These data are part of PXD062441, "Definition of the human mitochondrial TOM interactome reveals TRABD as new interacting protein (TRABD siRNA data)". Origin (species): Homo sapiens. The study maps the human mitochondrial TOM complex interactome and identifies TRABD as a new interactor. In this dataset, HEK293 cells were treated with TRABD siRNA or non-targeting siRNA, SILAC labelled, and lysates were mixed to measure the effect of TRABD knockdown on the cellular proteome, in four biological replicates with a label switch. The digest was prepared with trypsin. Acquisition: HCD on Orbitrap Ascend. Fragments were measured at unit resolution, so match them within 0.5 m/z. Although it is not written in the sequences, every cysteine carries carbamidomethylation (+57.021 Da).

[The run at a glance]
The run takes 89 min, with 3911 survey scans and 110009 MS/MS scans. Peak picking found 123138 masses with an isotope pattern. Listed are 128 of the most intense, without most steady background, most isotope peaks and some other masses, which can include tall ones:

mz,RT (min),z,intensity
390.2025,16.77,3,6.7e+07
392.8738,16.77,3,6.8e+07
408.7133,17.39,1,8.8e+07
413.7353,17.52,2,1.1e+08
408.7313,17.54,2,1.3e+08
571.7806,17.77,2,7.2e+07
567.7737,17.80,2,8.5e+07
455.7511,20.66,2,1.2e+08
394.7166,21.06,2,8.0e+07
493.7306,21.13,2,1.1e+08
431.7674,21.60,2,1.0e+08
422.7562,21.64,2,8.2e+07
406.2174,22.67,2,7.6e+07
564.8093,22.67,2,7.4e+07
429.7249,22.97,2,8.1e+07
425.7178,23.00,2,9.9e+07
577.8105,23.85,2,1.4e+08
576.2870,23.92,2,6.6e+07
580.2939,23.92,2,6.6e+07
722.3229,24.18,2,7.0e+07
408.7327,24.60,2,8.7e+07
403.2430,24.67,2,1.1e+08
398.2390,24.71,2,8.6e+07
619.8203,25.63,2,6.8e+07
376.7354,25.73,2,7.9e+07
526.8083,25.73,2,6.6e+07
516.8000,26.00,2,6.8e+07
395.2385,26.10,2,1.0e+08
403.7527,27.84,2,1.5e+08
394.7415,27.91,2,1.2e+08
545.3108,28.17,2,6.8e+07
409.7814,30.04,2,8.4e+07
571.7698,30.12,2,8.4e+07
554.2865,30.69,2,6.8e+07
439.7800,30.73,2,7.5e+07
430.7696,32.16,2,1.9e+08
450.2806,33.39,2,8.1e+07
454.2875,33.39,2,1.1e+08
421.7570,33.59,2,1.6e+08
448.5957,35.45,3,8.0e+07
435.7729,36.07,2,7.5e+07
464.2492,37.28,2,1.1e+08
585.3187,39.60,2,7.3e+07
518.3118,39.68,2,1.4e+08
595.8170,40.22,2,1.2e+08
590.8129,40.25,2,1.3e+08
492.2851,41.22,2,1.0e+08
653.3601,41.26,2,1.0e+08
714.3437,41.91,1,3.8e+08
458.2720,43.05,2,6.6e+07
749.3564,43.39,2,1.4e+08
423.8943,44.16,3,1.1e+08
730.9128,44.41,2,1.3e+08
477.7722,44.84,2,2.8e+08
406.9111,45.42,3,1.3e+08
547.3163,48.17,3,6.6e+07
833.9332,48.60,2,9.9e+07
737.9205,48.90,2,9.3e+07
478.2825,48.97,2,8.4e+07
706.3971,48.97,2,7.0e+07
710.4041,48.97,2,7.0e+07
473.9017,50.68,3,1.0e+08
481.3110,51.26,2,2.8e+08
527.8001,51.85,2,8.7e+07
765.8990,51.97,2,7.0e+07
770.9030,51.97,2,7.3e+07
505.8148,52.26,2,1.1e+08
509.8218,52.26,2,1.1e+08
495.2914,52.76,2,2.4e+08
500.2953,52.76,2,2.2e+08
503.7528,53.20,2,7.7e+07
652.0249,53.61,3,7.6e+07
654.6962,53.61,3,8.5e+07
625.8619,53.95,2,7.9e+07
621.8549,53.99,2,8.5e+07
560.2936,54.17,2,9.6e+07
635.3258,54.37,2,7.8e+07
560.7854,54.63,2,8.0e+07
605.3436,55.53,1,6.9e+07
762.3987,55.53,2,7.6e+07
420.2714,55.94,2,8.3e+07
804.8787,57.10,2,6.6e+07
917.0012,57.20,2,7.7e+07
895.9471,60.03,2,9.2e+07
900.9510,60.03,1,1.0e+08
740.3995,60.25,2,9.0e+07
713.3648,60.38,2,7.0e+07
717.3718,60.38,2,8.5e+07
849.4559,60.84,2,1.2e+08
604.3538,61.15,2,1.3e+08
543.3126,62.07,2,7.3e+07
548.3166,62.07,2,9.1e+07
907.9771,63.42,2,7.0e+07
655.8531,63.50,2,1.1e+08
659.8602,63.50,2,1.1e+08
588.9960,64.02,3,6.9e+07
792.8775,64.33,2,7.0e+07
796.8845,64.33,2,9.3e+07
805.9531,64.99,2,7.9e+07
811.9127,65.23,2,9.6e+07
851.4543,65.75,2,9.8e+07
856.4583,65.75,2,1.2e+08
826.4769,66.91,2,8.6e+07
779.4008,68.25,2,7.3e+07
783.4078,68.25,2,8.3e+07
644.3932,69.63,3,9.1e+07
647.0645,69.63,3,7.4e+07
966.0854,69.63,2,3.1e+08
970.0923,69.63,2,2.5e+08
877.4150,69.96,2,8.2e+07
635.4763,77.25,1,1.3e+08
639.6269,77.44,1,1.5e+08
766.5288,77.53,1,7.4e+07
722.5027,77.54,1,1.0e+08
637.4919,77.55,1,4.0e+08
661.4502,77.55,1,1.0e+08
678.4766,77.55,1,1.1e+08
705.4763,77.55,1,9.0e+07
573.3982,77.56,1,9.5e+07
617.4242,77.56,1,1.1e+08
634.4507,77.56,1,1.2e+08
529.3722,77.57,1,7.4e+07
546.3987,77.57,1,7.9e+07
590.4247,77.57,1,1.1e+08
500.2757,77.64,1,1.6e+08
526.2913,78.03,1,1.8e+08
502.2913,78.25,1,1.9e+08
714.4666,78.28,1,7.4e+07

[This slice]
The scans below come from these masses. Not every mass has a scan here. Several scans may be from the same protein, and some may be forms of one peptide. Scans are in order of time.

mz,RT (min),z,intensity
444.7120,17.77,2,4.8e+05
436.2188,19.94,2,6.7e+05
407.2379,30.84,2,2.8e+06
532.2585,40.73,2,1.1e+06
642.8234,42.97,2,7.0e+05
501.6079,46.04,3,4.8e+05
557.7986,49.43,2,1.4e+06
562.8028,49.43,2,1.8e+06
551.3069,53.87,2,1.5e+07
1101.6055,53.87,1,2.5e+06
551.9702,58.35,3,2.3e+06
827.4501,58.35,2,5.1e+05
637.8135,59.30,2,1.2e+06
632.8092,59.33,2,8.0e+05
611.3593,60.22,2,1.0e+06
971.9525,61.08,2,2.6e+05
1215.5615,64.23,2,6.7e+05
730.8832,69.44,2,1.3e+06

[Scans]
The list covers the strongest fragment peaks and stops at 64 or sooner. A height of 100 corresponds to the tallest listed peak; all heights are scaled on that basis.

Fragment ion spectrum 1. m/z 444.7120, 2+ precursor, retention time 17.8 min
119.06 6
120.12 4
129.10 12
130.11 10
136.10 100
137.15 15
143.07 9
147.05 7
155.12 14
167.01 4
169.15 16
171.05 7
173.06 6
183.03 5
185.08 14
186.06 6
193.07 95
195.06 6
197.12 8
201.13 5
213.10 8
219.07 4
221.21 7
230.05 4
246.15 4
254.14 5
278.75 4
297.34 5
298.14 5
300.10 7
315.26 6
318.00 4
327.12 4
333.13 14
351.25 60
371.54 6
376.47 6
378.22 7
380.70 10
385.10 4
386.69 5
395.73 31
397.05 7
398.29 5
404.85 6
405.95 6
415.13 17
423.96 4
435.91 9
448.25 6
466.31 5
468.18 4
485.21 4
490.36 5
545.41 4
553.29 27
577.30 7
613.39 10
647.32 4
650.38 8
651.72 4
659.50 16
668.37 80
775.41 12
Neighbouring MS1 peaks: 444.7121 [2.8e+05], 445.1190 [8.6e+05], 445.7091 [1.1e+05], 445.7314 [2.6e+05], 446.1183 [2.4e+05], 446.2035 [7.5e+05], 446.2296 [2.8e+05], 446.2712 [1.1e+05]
Top candidate: GYDSDPVK[Label:13C(6)15N(2)], probability 99%
From: DNA topoisomerase 2-alpha (TOP2A, P11388)
Annotated peaks: 136.10 [imm. Y], 155.12 [y1+], 193.07 [a2+], 221.21 [b2+], 254.14 [y2+], 318.00 [b3-H2O+], 333.13 [y3-H2O+], 351.25 [y3+], 435.91 [prec-H2O++], 448.25 [y4-H2O+], 466.31 [y4+], 553.29 [y5+], 650.38 [y6-H2O+], 668.37 [y6+]

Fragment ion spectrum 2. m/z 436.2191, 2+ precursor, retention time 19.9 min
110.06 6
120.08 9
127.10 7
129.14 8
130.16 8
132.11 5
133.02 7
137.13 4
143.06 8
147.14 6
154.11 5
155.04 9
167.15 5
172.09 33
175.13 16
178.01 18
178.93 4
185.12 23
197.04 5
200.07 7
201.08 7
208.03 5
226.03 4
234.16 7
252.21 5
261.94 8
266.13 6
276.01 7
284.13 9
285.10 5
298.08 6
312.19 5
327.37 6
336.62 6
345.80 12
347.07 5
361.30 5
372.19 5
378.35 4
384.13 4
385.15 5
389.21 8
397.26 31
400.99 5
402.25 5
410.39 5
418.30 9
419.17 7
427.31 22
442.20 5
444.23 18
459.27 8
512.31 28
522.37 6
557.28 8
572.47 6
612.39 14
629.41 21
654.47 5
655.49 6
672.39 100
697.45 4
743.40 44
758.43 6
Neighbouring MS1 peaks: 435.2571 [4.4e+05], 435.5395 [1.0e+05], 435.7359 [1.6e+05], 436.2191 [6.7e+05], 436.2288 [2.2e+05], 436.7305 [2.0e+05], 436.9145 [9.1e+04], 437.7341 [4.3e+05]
Top candidate: QADICVR[Label:13C(6)15N(4)], probability 99%
From: Sister chromatid cohesion protein PDS5 homolog A (PDS5A, Q29RF7)
Annotated peaks: 167.15 [y1-H2O+], 172.09 [a2+], 185.12 [y1+], 200.07 [b2+], 284.13 [y2+], 298.08 [b3-NH3+], 427.31 [prec-H2O++], 444.23 [y3+], 557.28 [y4+], 672.39 [y5+], 743.40 [y6+]

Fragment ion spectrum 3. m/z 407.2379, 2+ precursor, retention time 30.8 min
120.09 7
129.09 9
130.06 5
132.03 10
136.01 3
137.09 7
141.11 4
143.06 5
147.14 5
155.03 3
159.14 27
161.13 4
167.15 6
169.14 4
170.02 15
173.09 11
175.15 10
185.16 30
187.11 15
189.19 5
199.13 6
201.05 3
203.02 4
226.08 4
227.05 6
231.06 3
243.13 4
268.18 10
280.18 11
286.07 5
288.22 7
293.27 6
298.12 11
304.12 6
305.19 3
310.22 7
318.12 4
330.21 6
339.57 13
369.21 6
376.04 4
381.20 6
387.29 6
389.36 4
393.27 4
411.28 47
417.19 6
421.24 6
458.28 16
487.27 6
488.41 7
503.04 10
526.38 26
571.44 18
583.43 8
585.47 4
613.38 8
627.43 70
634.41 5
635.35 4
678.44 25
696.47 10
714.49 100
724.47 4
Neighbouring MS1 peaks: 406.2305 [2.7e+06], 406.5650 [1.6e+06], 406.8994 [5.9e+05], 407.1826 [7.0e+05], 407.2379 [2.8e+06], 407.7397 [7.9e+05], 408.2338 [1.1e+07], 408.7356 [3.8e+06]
Top candidate: VSTDLLR[Label:13C(6)15N(4)], probability 99%
From: Serine/threonine-protein phosphatase PGAM5, mitochondrial (PGAM5, Q96HS1)
Annotated peaks: 159.14 [a2+], 167.15 [y1-H2O+], 169.14 [b2-H2O+], 185.16 [y1+], 187.11 [b2+], 280.18 [y2-H2O+], 288.22 [b3+], 298.12 [y2+], 393.27 [y3-H2O+], 411.28 [y3+], 526.38 [y4+], 627.43 [y5+], 696.47 [y6-H2O+], 714.49 [y6+]

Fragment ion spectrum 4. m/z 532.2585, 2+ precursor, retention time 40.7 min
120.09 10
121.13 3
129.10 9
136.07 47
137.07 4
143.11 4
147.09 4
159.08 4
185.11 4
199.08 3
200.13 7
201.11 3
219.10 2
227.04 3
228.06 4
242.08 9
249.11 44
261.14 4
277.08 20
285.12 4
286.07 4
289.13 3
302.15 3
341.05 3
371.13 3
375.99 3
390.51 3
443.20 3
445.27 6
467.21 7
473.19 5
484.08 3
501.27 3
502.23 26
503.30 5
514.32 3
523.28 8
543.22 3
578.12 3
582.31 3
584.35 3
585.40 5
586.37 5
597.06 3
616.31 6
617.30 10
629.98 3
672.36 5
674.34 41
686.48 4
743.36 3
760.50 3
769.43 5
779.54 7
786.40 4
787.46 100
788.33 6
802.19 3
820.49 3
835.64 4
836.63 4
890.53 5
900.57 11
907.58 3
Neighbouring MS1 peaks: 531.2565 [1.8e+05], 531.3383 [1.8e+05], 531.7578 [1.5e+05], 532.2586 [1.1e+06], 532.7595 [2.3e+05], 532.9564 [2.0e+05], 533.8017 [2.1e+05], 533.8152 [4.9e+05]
Top candidate: YLLGDMEGR[Label:13C(6)15N(4)], probability 99%
From: DNA damage-binding protein 1 (DDB1, Q16531)
Annotated peaks: 185.11 [y1+], 242.08 [y2+], 249.11 [a2+], 277.08 [b2+], 371.13 [y3+], 502.23 [y4+], 503.30 [y4+ isotope], 617.30 [y5+], 674.34 [y6+], 769.43 [y7-H2O+], 787.46 [y7+], 788.33 [y7+ isotope], 900.57 [y8+]

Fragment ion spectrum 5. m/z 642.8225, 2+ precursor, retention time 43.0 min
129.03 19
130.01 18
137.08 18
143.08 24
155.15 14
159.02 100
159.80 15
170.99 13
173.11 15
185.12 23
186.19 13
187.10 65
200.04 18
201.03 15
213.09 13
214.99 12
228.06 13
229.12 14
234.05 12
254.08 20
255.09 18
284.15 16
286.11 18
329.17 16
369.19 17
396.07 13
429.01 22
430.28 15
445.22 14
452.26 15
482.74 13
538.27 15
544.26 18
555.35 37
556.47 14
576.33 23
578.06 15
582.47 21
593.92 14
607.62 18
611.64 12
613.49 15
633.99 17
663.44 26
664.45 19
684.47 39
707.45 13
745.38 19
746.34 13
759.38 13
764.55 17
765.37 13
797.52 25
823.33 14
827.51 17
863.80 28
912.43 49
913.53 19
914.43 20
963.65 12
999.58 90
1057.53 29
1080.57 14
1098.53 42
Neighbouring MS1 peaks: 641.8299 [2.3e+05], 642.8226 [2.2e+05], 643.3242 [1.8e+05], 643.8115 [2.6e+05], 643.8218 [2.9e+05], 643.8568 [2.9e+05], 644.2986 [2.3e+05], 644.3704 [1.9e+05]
Top candidate: SVVSDLEADDVK[Label:13C(6)15N(2)], probability 99%
From: DNA topoisomerase 2-alpha (TOP2A, P11388)
Annotated peaks: 137.08 [y1-H2O+], 155.15 [y1+], 159.02 [a2+], 187.10 [b2+], 254.08 [y2+], 286.11 [b3+], 369.19 [y3+], 538.27 [y5-NH3+], 555.35 [y5+], 556.47 [y5+ isotope], 633.99 [prec-H2O++], 684.47 [y6+], 797.52 [y7+], 912.43 [y8+], 913.53 [y8+ isotope], 999.58 [y9+], 1080.57 [y10-H2O+], 1098.53 [y10+]

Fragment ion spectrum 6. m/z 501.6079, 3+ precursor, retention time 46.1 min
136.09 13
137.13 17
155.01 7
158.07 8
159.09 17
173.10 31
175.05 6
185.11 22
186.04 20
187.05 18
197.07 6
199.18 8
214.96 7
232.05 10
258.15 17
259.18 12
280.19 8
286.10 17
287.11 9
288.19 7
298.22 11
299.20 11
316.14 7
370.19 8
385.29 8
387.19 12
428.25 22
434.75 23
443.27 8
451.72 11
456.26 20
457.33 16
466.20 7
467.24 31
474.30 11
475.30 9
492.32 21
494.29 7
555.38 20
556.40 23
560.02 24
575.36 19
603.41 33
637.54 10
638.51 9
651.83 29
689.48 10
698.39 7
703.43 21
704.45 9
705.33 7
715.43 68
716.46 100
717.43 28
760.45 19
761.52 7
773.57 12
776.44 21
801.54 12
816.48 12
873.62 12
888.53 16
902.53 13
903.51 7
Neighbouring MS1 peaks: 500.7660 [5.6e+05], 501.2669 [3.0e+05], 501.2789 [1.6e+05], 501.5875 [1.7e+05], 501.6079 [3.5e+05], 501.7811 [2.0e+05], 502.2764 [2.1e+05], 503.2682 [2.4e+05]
Top candidate: SIPSMVDGLK[Label:13C(6)15N(2)]PGQR[Label:13C(6)15N(4)], probability 99%
From: DNA topoisomerase 2-alpha (TOP2A, P11388)
Annotated peaks: 173.10 [a2+], 185.11 [y1+], 280.19 [b3-H2O+], 298.22 [b3+], 370.19 [y3+], 385.29 [b4+], 387.19 [y7++], 467.24 [y4+], 494.29 [y9++], 560.02 [y10++], 603.41 [y5+], 651.83 [y12++], 698.39 [y6-H2O+], 716.46 [y6+], 717.43 [y6+ isotope], 773.57 [y7+], 888.53 [y8+]

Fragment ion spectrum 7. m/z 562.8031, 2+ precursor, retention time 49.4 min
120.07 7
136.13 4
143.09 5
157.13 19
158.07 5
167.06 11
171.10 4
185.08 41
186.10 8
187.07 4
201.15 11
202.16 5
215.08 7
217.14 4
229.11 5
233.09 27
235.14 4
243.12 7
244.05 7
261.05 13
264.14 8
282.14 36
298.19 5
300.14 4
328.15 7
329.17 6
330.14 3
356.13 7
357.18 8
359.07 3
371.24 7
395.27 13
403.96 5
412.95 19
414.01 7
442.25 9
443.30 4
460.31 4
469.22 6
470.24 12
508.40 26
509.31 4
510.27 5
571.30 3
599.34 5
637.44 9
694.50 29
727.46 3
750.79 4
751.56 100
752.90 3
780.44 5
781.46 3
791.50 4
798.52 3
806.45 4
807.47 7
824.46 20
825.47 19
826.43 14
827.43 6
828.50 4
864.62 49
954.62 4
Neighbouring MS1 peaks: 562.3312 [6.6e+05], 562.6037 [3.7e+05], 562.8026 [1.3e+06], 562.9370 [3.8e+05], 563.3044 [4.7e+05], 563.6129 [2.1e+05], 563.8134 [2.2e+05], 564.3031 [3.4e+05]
Top candidate: EMLGGEIIPR[Label:13C(6)15N(4)], probability 99%
From: DNA damage-binding protein 1 (DDB1, Q16531)
Annotated peaks: 167.06 [y1-H2O+], 185.08 [y1+], 233.09 [a2+], 243.12 [b2-H2O+], 261.05 [b2+], 264.14 [y2-H2O+], 282.14 [y2+], 356.13 [b3-H2O+], 395.27 [y3+], 460.31 [a5+], 470.24 [b5-H2O+], 508.40 [y4+], 509.31 [y4+ isotope], 599.34 [b6-H2O+], 637.44 [y5+], 694.50 [y6+], 751.56 [y7+], 864.62 [y8+]

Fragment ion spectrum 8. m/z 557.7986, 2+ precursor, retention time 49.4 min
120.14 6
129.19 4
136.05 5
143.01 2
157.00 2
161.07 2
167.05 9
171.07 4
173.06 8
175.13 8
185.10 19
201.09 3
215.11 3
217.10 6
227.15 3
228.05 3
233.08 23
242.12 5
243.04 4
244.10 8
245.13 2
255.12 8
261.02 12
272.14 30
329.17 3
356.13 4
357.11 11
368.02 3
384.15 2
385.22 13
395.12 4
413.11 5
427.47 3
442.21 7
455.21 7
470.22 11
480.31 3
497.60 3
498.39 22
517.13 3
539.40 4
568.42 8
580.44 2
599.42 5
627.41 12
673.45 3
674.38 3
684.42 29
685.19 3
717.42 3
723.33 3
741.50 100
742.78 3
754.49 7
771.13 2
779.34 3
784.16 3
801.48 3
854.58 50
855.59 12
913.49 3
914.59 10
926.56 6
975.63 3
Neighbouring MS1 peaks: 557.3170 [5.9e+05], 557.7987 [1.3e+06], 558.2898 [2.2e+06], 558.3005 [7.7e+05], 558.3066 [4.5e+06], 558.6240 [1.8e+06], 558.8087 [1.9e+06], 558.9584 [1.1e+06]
Compared with scan 7, this peptide measures about 10.01 Da lighter. Shared peaks include scan 7's b2+. Moved by the same mass: scan 7's y1+ to 175.13, y2+ to 272.14, y3+ to 385.22, y4+ to 498.39, y5+ to 627.41.
Top candidate: EMLGGEIIPR, probability 99%
From: DNA damage-binding protein 1 (DDB1, Q16531)
Annotated peaks: 175.13 [y1+], 233.08 [a2+], 244.10 [b2-NH3+], 255.12 [y2-NH3+], 261.02 [b2+], 272.14 [y2+], 356.13 [b3-H2O+], 357.11 [b3-NH3+], 385.22 [y3+], 413.11 [b4-H2O+], 470.22 [b5-H2O+], 480.31 [y4-H2O+], 498.39 [y4+], 627.41 [y5+], 684.42 [y6+], 723.33 [y7-H2O+], 741.50 [y7+], 854.58 [y8+], 855.59 [y8+ isotope]

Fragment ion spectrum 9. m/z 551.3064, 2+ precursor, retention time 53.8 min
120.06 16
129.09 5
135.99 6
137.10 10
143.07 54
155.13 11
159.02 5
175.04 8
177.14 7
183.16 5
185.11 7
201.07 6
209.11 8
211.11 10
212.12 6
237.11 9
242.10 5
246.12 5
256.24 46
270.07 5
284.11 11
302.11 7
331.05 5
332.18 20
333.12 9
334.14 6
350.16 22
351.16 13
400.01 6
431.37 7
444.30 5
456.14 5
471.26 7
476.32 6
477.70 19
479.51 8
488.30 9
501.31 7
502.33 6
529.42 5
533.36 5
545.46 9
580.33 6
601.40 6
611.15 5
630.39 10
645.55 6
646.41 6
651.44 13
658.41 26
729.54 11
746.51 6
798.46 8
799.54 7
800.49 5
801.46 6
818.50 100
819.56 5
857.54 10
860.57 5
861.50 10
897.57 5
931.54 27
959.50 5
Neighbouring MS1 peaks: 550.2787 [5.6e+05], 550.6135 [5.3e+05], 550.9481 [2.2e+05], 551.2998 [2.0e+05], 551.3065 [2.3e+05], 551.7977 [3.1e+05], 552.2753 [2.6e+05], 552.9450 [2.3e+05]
Top candidate: FPQVQAFVR[Label:13C(6)15N(4)], probability 99%
From: Selenoprotein F (SELENOF, O60613)
Annotated peaks: 185.11 [y1+], 284.11 [y2+], 431.37 [y3+], 444.30 [a4+], 630.39 [y5+], 729.54 [y6+], 801.46 [b7-NH3+], 818.50 [b7+], 819.56 [b7+ isotope], 857.54 [y7+]

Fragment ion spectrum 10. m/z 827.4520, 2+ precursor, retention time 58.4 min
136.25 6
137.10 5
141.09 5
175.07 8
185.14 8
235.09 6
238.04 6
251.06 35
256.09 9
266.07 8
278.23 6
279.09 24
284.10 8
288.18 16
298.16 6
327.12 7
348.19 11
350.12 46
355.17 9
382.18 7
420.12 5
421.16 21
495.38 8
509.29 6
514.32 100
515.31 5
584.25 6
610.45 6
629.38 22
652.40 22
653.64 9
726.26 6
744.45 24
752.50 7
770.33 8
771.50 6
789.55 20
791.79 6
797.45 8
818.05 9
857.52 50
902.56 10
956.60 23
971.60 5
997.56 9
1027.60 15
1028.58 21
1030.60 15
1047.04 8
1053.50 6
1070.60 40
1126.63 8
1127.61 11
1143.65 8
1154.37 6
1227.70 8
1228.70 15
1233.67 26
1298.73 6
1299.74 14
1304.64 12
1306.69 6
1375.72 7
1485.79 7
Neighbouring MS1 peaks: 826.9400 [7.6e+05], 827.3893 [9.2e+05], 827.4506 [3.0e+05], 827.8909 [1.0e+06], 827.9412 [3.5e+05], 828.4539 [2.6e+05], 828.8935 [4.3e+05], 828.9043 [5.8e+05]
Top candidate: ALYYLQIHPQELR[Label:13C(6)15N(4)], probability 99%
From: DNA damage-binding protein 1 (DDB1, Q16531)
Annotated peaks: 136.25 [imm. Y], 185.14 [y1+ or b2+], 298.16 [y2+], 348.19 [b3+], 652.40 [y5+], 752.50 [b6+], 789.55 [y6+], 902.56 [y7+], 1030.60 [y8+], 1126.63 [y9-NH3+], 1143.65 [y9+], 1227.70 [b10+], 1306.69 [y10+]

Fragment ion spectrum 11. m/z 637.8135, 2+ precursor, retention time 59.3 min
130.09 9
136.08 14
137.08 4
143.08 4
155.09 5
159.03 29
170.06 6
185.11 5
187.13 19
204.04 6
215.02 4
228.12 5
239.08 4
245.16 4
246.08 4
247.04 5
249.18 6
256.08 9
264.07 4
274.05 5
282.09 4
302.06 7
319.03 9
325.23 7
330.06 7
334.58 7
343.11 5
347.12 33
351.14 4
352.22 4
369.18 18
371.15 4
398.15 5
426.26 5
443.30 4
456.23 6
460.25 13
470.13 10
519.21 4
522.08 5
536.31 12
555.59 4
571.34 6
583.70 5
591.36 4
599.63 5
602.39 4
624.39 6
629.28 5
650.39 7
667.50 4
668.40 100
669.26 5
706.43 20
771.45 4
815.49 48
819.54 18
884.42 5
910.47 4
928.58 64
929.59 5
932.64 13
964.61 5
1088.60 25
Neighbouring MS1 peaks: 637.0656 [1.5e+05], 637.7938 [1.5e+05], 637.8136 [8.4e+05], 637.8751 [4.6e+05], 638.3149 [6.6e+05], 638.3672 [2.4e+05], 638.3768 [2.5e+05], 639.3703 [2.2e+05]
Top candidate: WCLFPTSTPR[Label:13C(6)15N(4)], probability 98%
From: Bifunctional arginine demethylase and lysyl-hydroxylase JMJD6 (JMJD6, Q6NYC1)
Annotated peaks: 185.11 [y1+], 282.09 [y2+], 319.03 [a2+], 347.12 [b2+], 460.25 [b3+], 470.13 [y4+], 571.34 [y5+], 650.39 [y6-H2O+], 668.40 [y6+], 669.26 [y6+ isotope], 815.49 [y7+], 910.47 [y8-H2O+], 928.58 [y8+], 929.59 [y8+ isotope], 1088.60 [y9+]

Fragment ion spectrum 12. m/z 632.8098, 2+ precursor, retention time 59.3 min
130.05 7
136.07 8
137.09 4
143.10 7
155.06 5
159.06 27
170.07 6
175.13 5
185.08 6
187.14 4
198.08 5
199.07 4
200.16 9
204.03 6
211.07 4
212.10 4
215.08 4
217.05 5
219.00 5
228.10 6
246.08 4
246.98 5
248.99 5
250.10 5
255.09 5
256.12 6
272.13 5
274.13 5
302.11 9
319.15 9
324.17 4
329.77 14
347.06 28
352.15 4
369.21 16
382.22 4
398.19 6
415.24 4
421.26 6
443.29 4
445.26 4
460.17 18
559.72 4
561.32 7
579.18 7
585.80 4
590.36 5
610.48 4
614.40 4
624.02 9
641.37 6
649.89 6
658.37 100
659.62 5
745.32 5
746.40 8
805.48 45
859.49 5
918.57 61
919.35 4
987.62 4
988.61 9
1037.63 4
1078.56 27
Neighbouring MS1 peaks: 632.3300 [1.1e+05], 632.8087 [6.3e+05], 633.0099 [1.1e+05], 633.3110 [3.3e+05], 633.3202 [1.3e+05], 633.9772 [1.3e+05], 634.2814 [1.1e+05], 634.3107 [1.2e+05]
Compared with scan 11, the neutral mass is about 10.01 Da lighter. The peaks in common include that scan's b2+. Moved by the same mass: that scan's y1+ to 175.13, y5+ to 561.32, y6+ to 658.37, y7+ to 805.48, y8+ to 918.57.
Top candidate: WCLFPTSTPR, probability 99%
From: Bifunctional arginine demethylase and lysyl-hydroxylase JMJD6 (JMJD6, Q6NYC1)
Annotated peaks: 175.13 [y1+], 255.09 [y2-NH3+], 319.15 [a2+], 329.77 [y6++], 347.06 [b2+], 460.17 [b3+ or y4+], 561.32 [y5+], 624.02 [prec-H2O++], 641.37 [y6-NH3+], 658.37 [y6+], 805.48 [y7+], 918.57 [y8+], 1078.56 [y9+]

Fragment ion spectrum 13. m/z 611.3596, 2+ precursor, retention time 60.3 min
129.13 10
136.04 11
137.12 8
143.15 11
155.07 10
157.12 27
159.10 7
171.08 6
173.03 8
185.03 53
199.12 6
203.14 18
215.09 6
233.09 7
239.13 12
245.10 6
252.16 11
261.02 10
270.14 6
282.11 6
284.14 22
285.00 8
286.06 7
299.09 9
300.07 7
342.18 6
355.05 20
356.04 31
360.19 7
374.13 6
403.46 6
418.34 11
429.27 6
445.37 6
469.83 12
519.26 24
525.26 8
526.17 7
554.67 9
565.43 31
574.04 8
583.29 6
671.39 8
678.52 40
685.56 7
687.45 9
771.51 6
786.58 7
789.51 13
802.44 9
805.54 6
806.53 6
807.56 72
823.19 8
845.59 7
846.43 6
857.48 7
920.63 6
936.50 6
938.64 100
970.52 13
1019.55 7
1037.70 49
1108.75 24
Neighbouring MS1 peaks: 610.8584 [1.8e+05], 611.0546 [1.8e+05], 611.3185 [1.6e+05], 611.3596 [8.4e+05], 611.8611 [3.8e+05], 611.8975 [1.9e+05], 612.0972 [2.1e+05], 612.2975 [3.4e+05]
Top candidate: IAVMELFR[Label:13C(6)15N(4)]PK[Label:13C(6)15N(2)], probability 99%
From: DNA damage-binding protein 1 (DDB1, Q16531)
Annotated peaks: 155.07 [y1+], 157.12 [a2+], 185.03 [b2+], 252.16 [y2+], 284.14 [b3+], 418.34 [y3+], 469.83 [y7++], 519.26 [y8++], 565.43 [y4+], 678.52 [y5+], 786.58 [b7-H2O+], 789.51 [y6-H2O+], 807.56 [y6+], 920.63 [y7-H2O+], 938.64 [y7+], 970.52 [b8+], 1019.55 [y8-H2O+], 1037.70 [y8+], 1108.75 [y9+]

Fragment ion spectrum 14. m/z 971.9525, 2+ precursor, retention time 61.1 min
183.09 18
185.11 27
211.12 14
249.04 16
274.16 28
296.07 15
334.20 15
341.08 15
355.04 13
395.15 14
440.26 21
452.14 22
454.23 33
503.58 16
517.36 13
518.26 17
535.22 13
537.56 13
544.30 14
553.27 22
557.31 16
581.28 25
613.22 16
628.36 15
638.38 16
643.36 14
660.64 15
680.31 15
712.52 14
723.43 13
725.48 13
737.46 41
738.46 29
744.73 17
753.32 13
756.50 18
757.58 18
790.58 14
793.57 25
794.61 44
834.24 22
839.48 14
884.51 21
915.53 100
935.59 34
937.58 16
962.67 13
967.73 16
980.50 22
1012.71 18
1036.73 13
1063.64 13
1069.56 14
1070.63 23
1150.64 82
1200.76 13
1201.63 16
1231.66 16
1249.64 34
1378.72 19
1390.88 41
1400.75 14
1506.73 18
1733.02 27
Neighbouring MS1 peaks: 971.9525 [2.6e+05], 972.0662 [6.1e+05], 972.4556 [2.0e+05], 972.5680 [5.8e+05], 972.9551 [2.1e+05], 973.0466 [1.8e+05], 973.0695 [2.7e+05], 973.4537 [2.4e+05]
Top candidate: ICYQEVSQCFGVLSSR[Label:13C(6)15N(4)], probability 99%
From: DNA damage-binding protein 1 (DDB1, Q16531)
Annotated peaks: 185.11 [y1+], 274.16 [b2+], 454.23 [y4-H2O+], 628.36 [y6+], 915.53 [y15++], 935.59 [y8+], 980.50 [a8+], 1063.64 [y9+], 1150.64 [y10+], 1231.66 [y11-H2O+], 1249.64 [y11+], 1378.72 [y12+], 1506.73 [y13+]

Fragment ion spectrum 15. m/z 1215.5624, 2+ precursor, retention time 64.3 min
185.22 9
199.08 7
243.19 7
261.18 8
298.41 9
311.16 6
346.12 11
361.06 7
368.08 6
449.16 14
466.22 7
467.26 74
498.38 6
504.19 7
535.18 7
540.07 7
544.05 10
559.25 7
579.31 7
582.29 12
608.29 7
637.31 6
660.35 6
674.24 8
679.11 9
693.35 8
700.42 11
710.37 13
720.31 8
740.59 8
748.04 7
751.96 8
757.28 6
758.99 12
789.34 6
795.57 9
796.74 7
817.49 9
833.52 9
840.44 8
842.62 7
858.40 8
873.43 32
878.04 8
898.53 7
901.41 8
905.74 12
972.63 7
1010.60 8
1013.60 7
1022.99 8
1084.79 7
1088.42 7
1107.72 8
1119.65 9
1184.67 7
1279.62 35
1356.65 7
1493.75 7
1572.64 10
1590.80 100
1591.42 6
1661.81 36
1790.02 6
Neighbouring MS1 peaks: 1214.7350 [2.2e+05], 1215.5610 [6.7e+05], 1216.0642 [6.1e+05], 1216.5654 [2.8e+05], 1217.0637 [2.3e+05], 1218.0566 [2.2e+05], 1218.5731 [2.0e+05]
Top candidate: FLYGCQAPTICFVYQDPQGR[Label:13C(6)15N(4)], probability 99%
From: DNA damage-binding protein 1 (DDB1, Q16531)
Annotated peaks: 185.22 [y1+], 243.19 [b2-H2O+], 261.18 [b2+], 449.16 [y4-H2O+], 467.26 [y4+], 582.29 [y5+], 693.35 [y6-NH3+], 710.37 [y6+], 840.44 [b7+], 873.43 [y7+], 972.63 [y8+], 1010.60 [a9+], 1119.65 [y9+], 1279.62 [y10+], 1493.75 [y12+], 1590.80 [y13+], 1661.81 [y14+], 1790.02 [y15+]

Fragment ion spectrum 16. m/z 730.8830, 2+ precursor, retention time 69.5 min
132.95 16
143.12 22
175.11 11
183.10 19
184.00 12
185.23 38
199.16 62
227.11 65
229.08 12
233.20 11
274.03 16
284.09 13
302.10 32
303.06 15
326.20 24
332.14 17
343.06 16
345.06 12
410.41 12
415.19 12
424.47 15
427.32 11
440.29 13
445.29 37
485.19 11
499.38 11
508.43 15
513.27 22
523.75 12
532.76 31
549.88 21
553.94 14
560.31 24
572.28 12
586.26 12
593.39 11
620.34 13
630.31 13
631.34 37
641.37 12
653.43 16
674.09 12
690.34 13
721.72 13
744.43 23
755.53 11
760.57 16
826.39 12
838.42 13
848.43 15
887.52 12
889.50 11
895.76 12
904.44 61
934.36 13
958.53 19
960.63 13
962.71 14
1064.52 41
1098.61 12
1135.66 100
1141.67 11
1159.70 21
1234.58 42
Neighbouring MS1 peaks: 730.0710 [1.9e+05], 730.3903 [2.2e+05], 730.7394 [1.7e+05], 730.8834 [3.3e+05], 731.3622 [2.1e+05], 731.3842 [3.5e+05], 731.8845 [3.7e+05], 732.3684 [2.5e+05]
Top candidate: LLVACCLADIFR[Label:13C(6)15N(4)], probability 99%
From: Sister chromatid cohesion protein PDS5 homolog A (PDS5A, Q29RF7) (or a close relative)
Annotated peaks: 185.23 [y1+], 199.16 [a2+], 227.11 [b2+], 326.20 [b3+], 332.14 [y2+], 427.32 [y3-H2O+], 445.29 [y3+], 532.76 [y8++], 560.31 [y4+], 631.34 [y5+], 744.43 [y6+], 904.44 [y7+], 1064.52 [y8+], 1135.66 [y9+], 1234.58 [y10+]

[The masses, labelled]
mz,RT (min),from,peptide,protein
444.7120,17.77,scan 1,GYDSDPVK[Label:13C(6)15N(2)],TOP2A
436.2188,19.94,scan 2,QADICVR[Label:13C(6)15N(4)],PDS5A
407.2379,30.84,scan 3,VSTDLLR[Label:13C(6)15N(4)],PGAM5
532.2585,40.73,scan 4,YLLGDMEGR[Label:13C(6)15N(4)],DDB1
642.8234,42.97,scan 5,SVVSDLEADDVK[Label:13C(6)15N(2)],TOP2A
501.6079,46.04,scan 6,SIPSMVDGLK[Label:13C(6)15N(2)]PGQR[Label:13C(6)15N(4)],TOP2A
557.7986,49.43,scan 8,EMLGGEIIPR,DDB1
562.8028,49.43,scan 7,EMLGGEIIPR[Label:13C(6)15N(4)],DDB1
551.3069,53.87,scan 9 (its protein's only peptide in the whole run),FPQVQAFVR[Label:13C(6)15N(4)],SELENOF (rests on one peptide)
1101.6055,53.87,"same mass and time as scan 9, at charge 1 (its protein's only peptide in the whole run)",FPQVQAFVR[Label:13C(6)15N(4)],SELENOF (rests on one peptide)
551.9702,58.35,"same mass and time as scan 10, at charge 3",ALYYLQIHPQELR[Label:13C(6)15N(4)],DDB1
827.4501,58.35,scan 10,ALYYLQIHPQELR[Label:13C(6)15N(4)],DDB1
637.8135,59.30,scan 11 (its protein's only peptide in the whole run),WCLFPTSTPR[Label:13C(6)15N(4)],JMJD6 (rests on one peptide)
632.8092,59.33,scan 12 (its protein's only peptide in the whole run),WCLFPTSTPR,JMJD6 (rests on one peptide)
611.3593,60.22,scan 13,IAVMELFR[Label:13C(6)15N(4)]PK[Label:13C(6)15N(2)],DDB1
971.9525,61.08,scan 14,ICYQEVSQCFGVLSSR[Label:13C(6)15N(4)],DDB1
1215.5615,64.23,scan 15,FLYGCQAPTICFVYQDPQGR[Label:13C(6)15N(4)],DDB1
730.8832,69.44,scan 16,LLVACCLADIFR[Label:13C(6)15N(4)],PDS5A (or a close relative)

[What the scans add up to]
- Scans 1, 5 and 6: 3 peptides of DNA topoisomerase 2-alpha (TOP2A, P11388). These scans cover residues 714-727, 1081-1088 and 1374-1385 of its 1531 residues.
- Scans 2 and 16: 2 peptides of Sister chromatid cohesion protein PDS5 homolog A (PDS5A, Q29RF7). These scans cover residues 88-99 and 585-591 of its 1337 residues. 1 of the peptides could also come from a close relative.
- Scans 4, 7, 8, 10, 13, 14 and 15: 6 peptides of DNA damage-binding protein 1 (DDB1, Q16531). These scans cover residues 61-70, 169-188, 271-279, 515-527, 580-589 and 724-739 of its 1140 residues.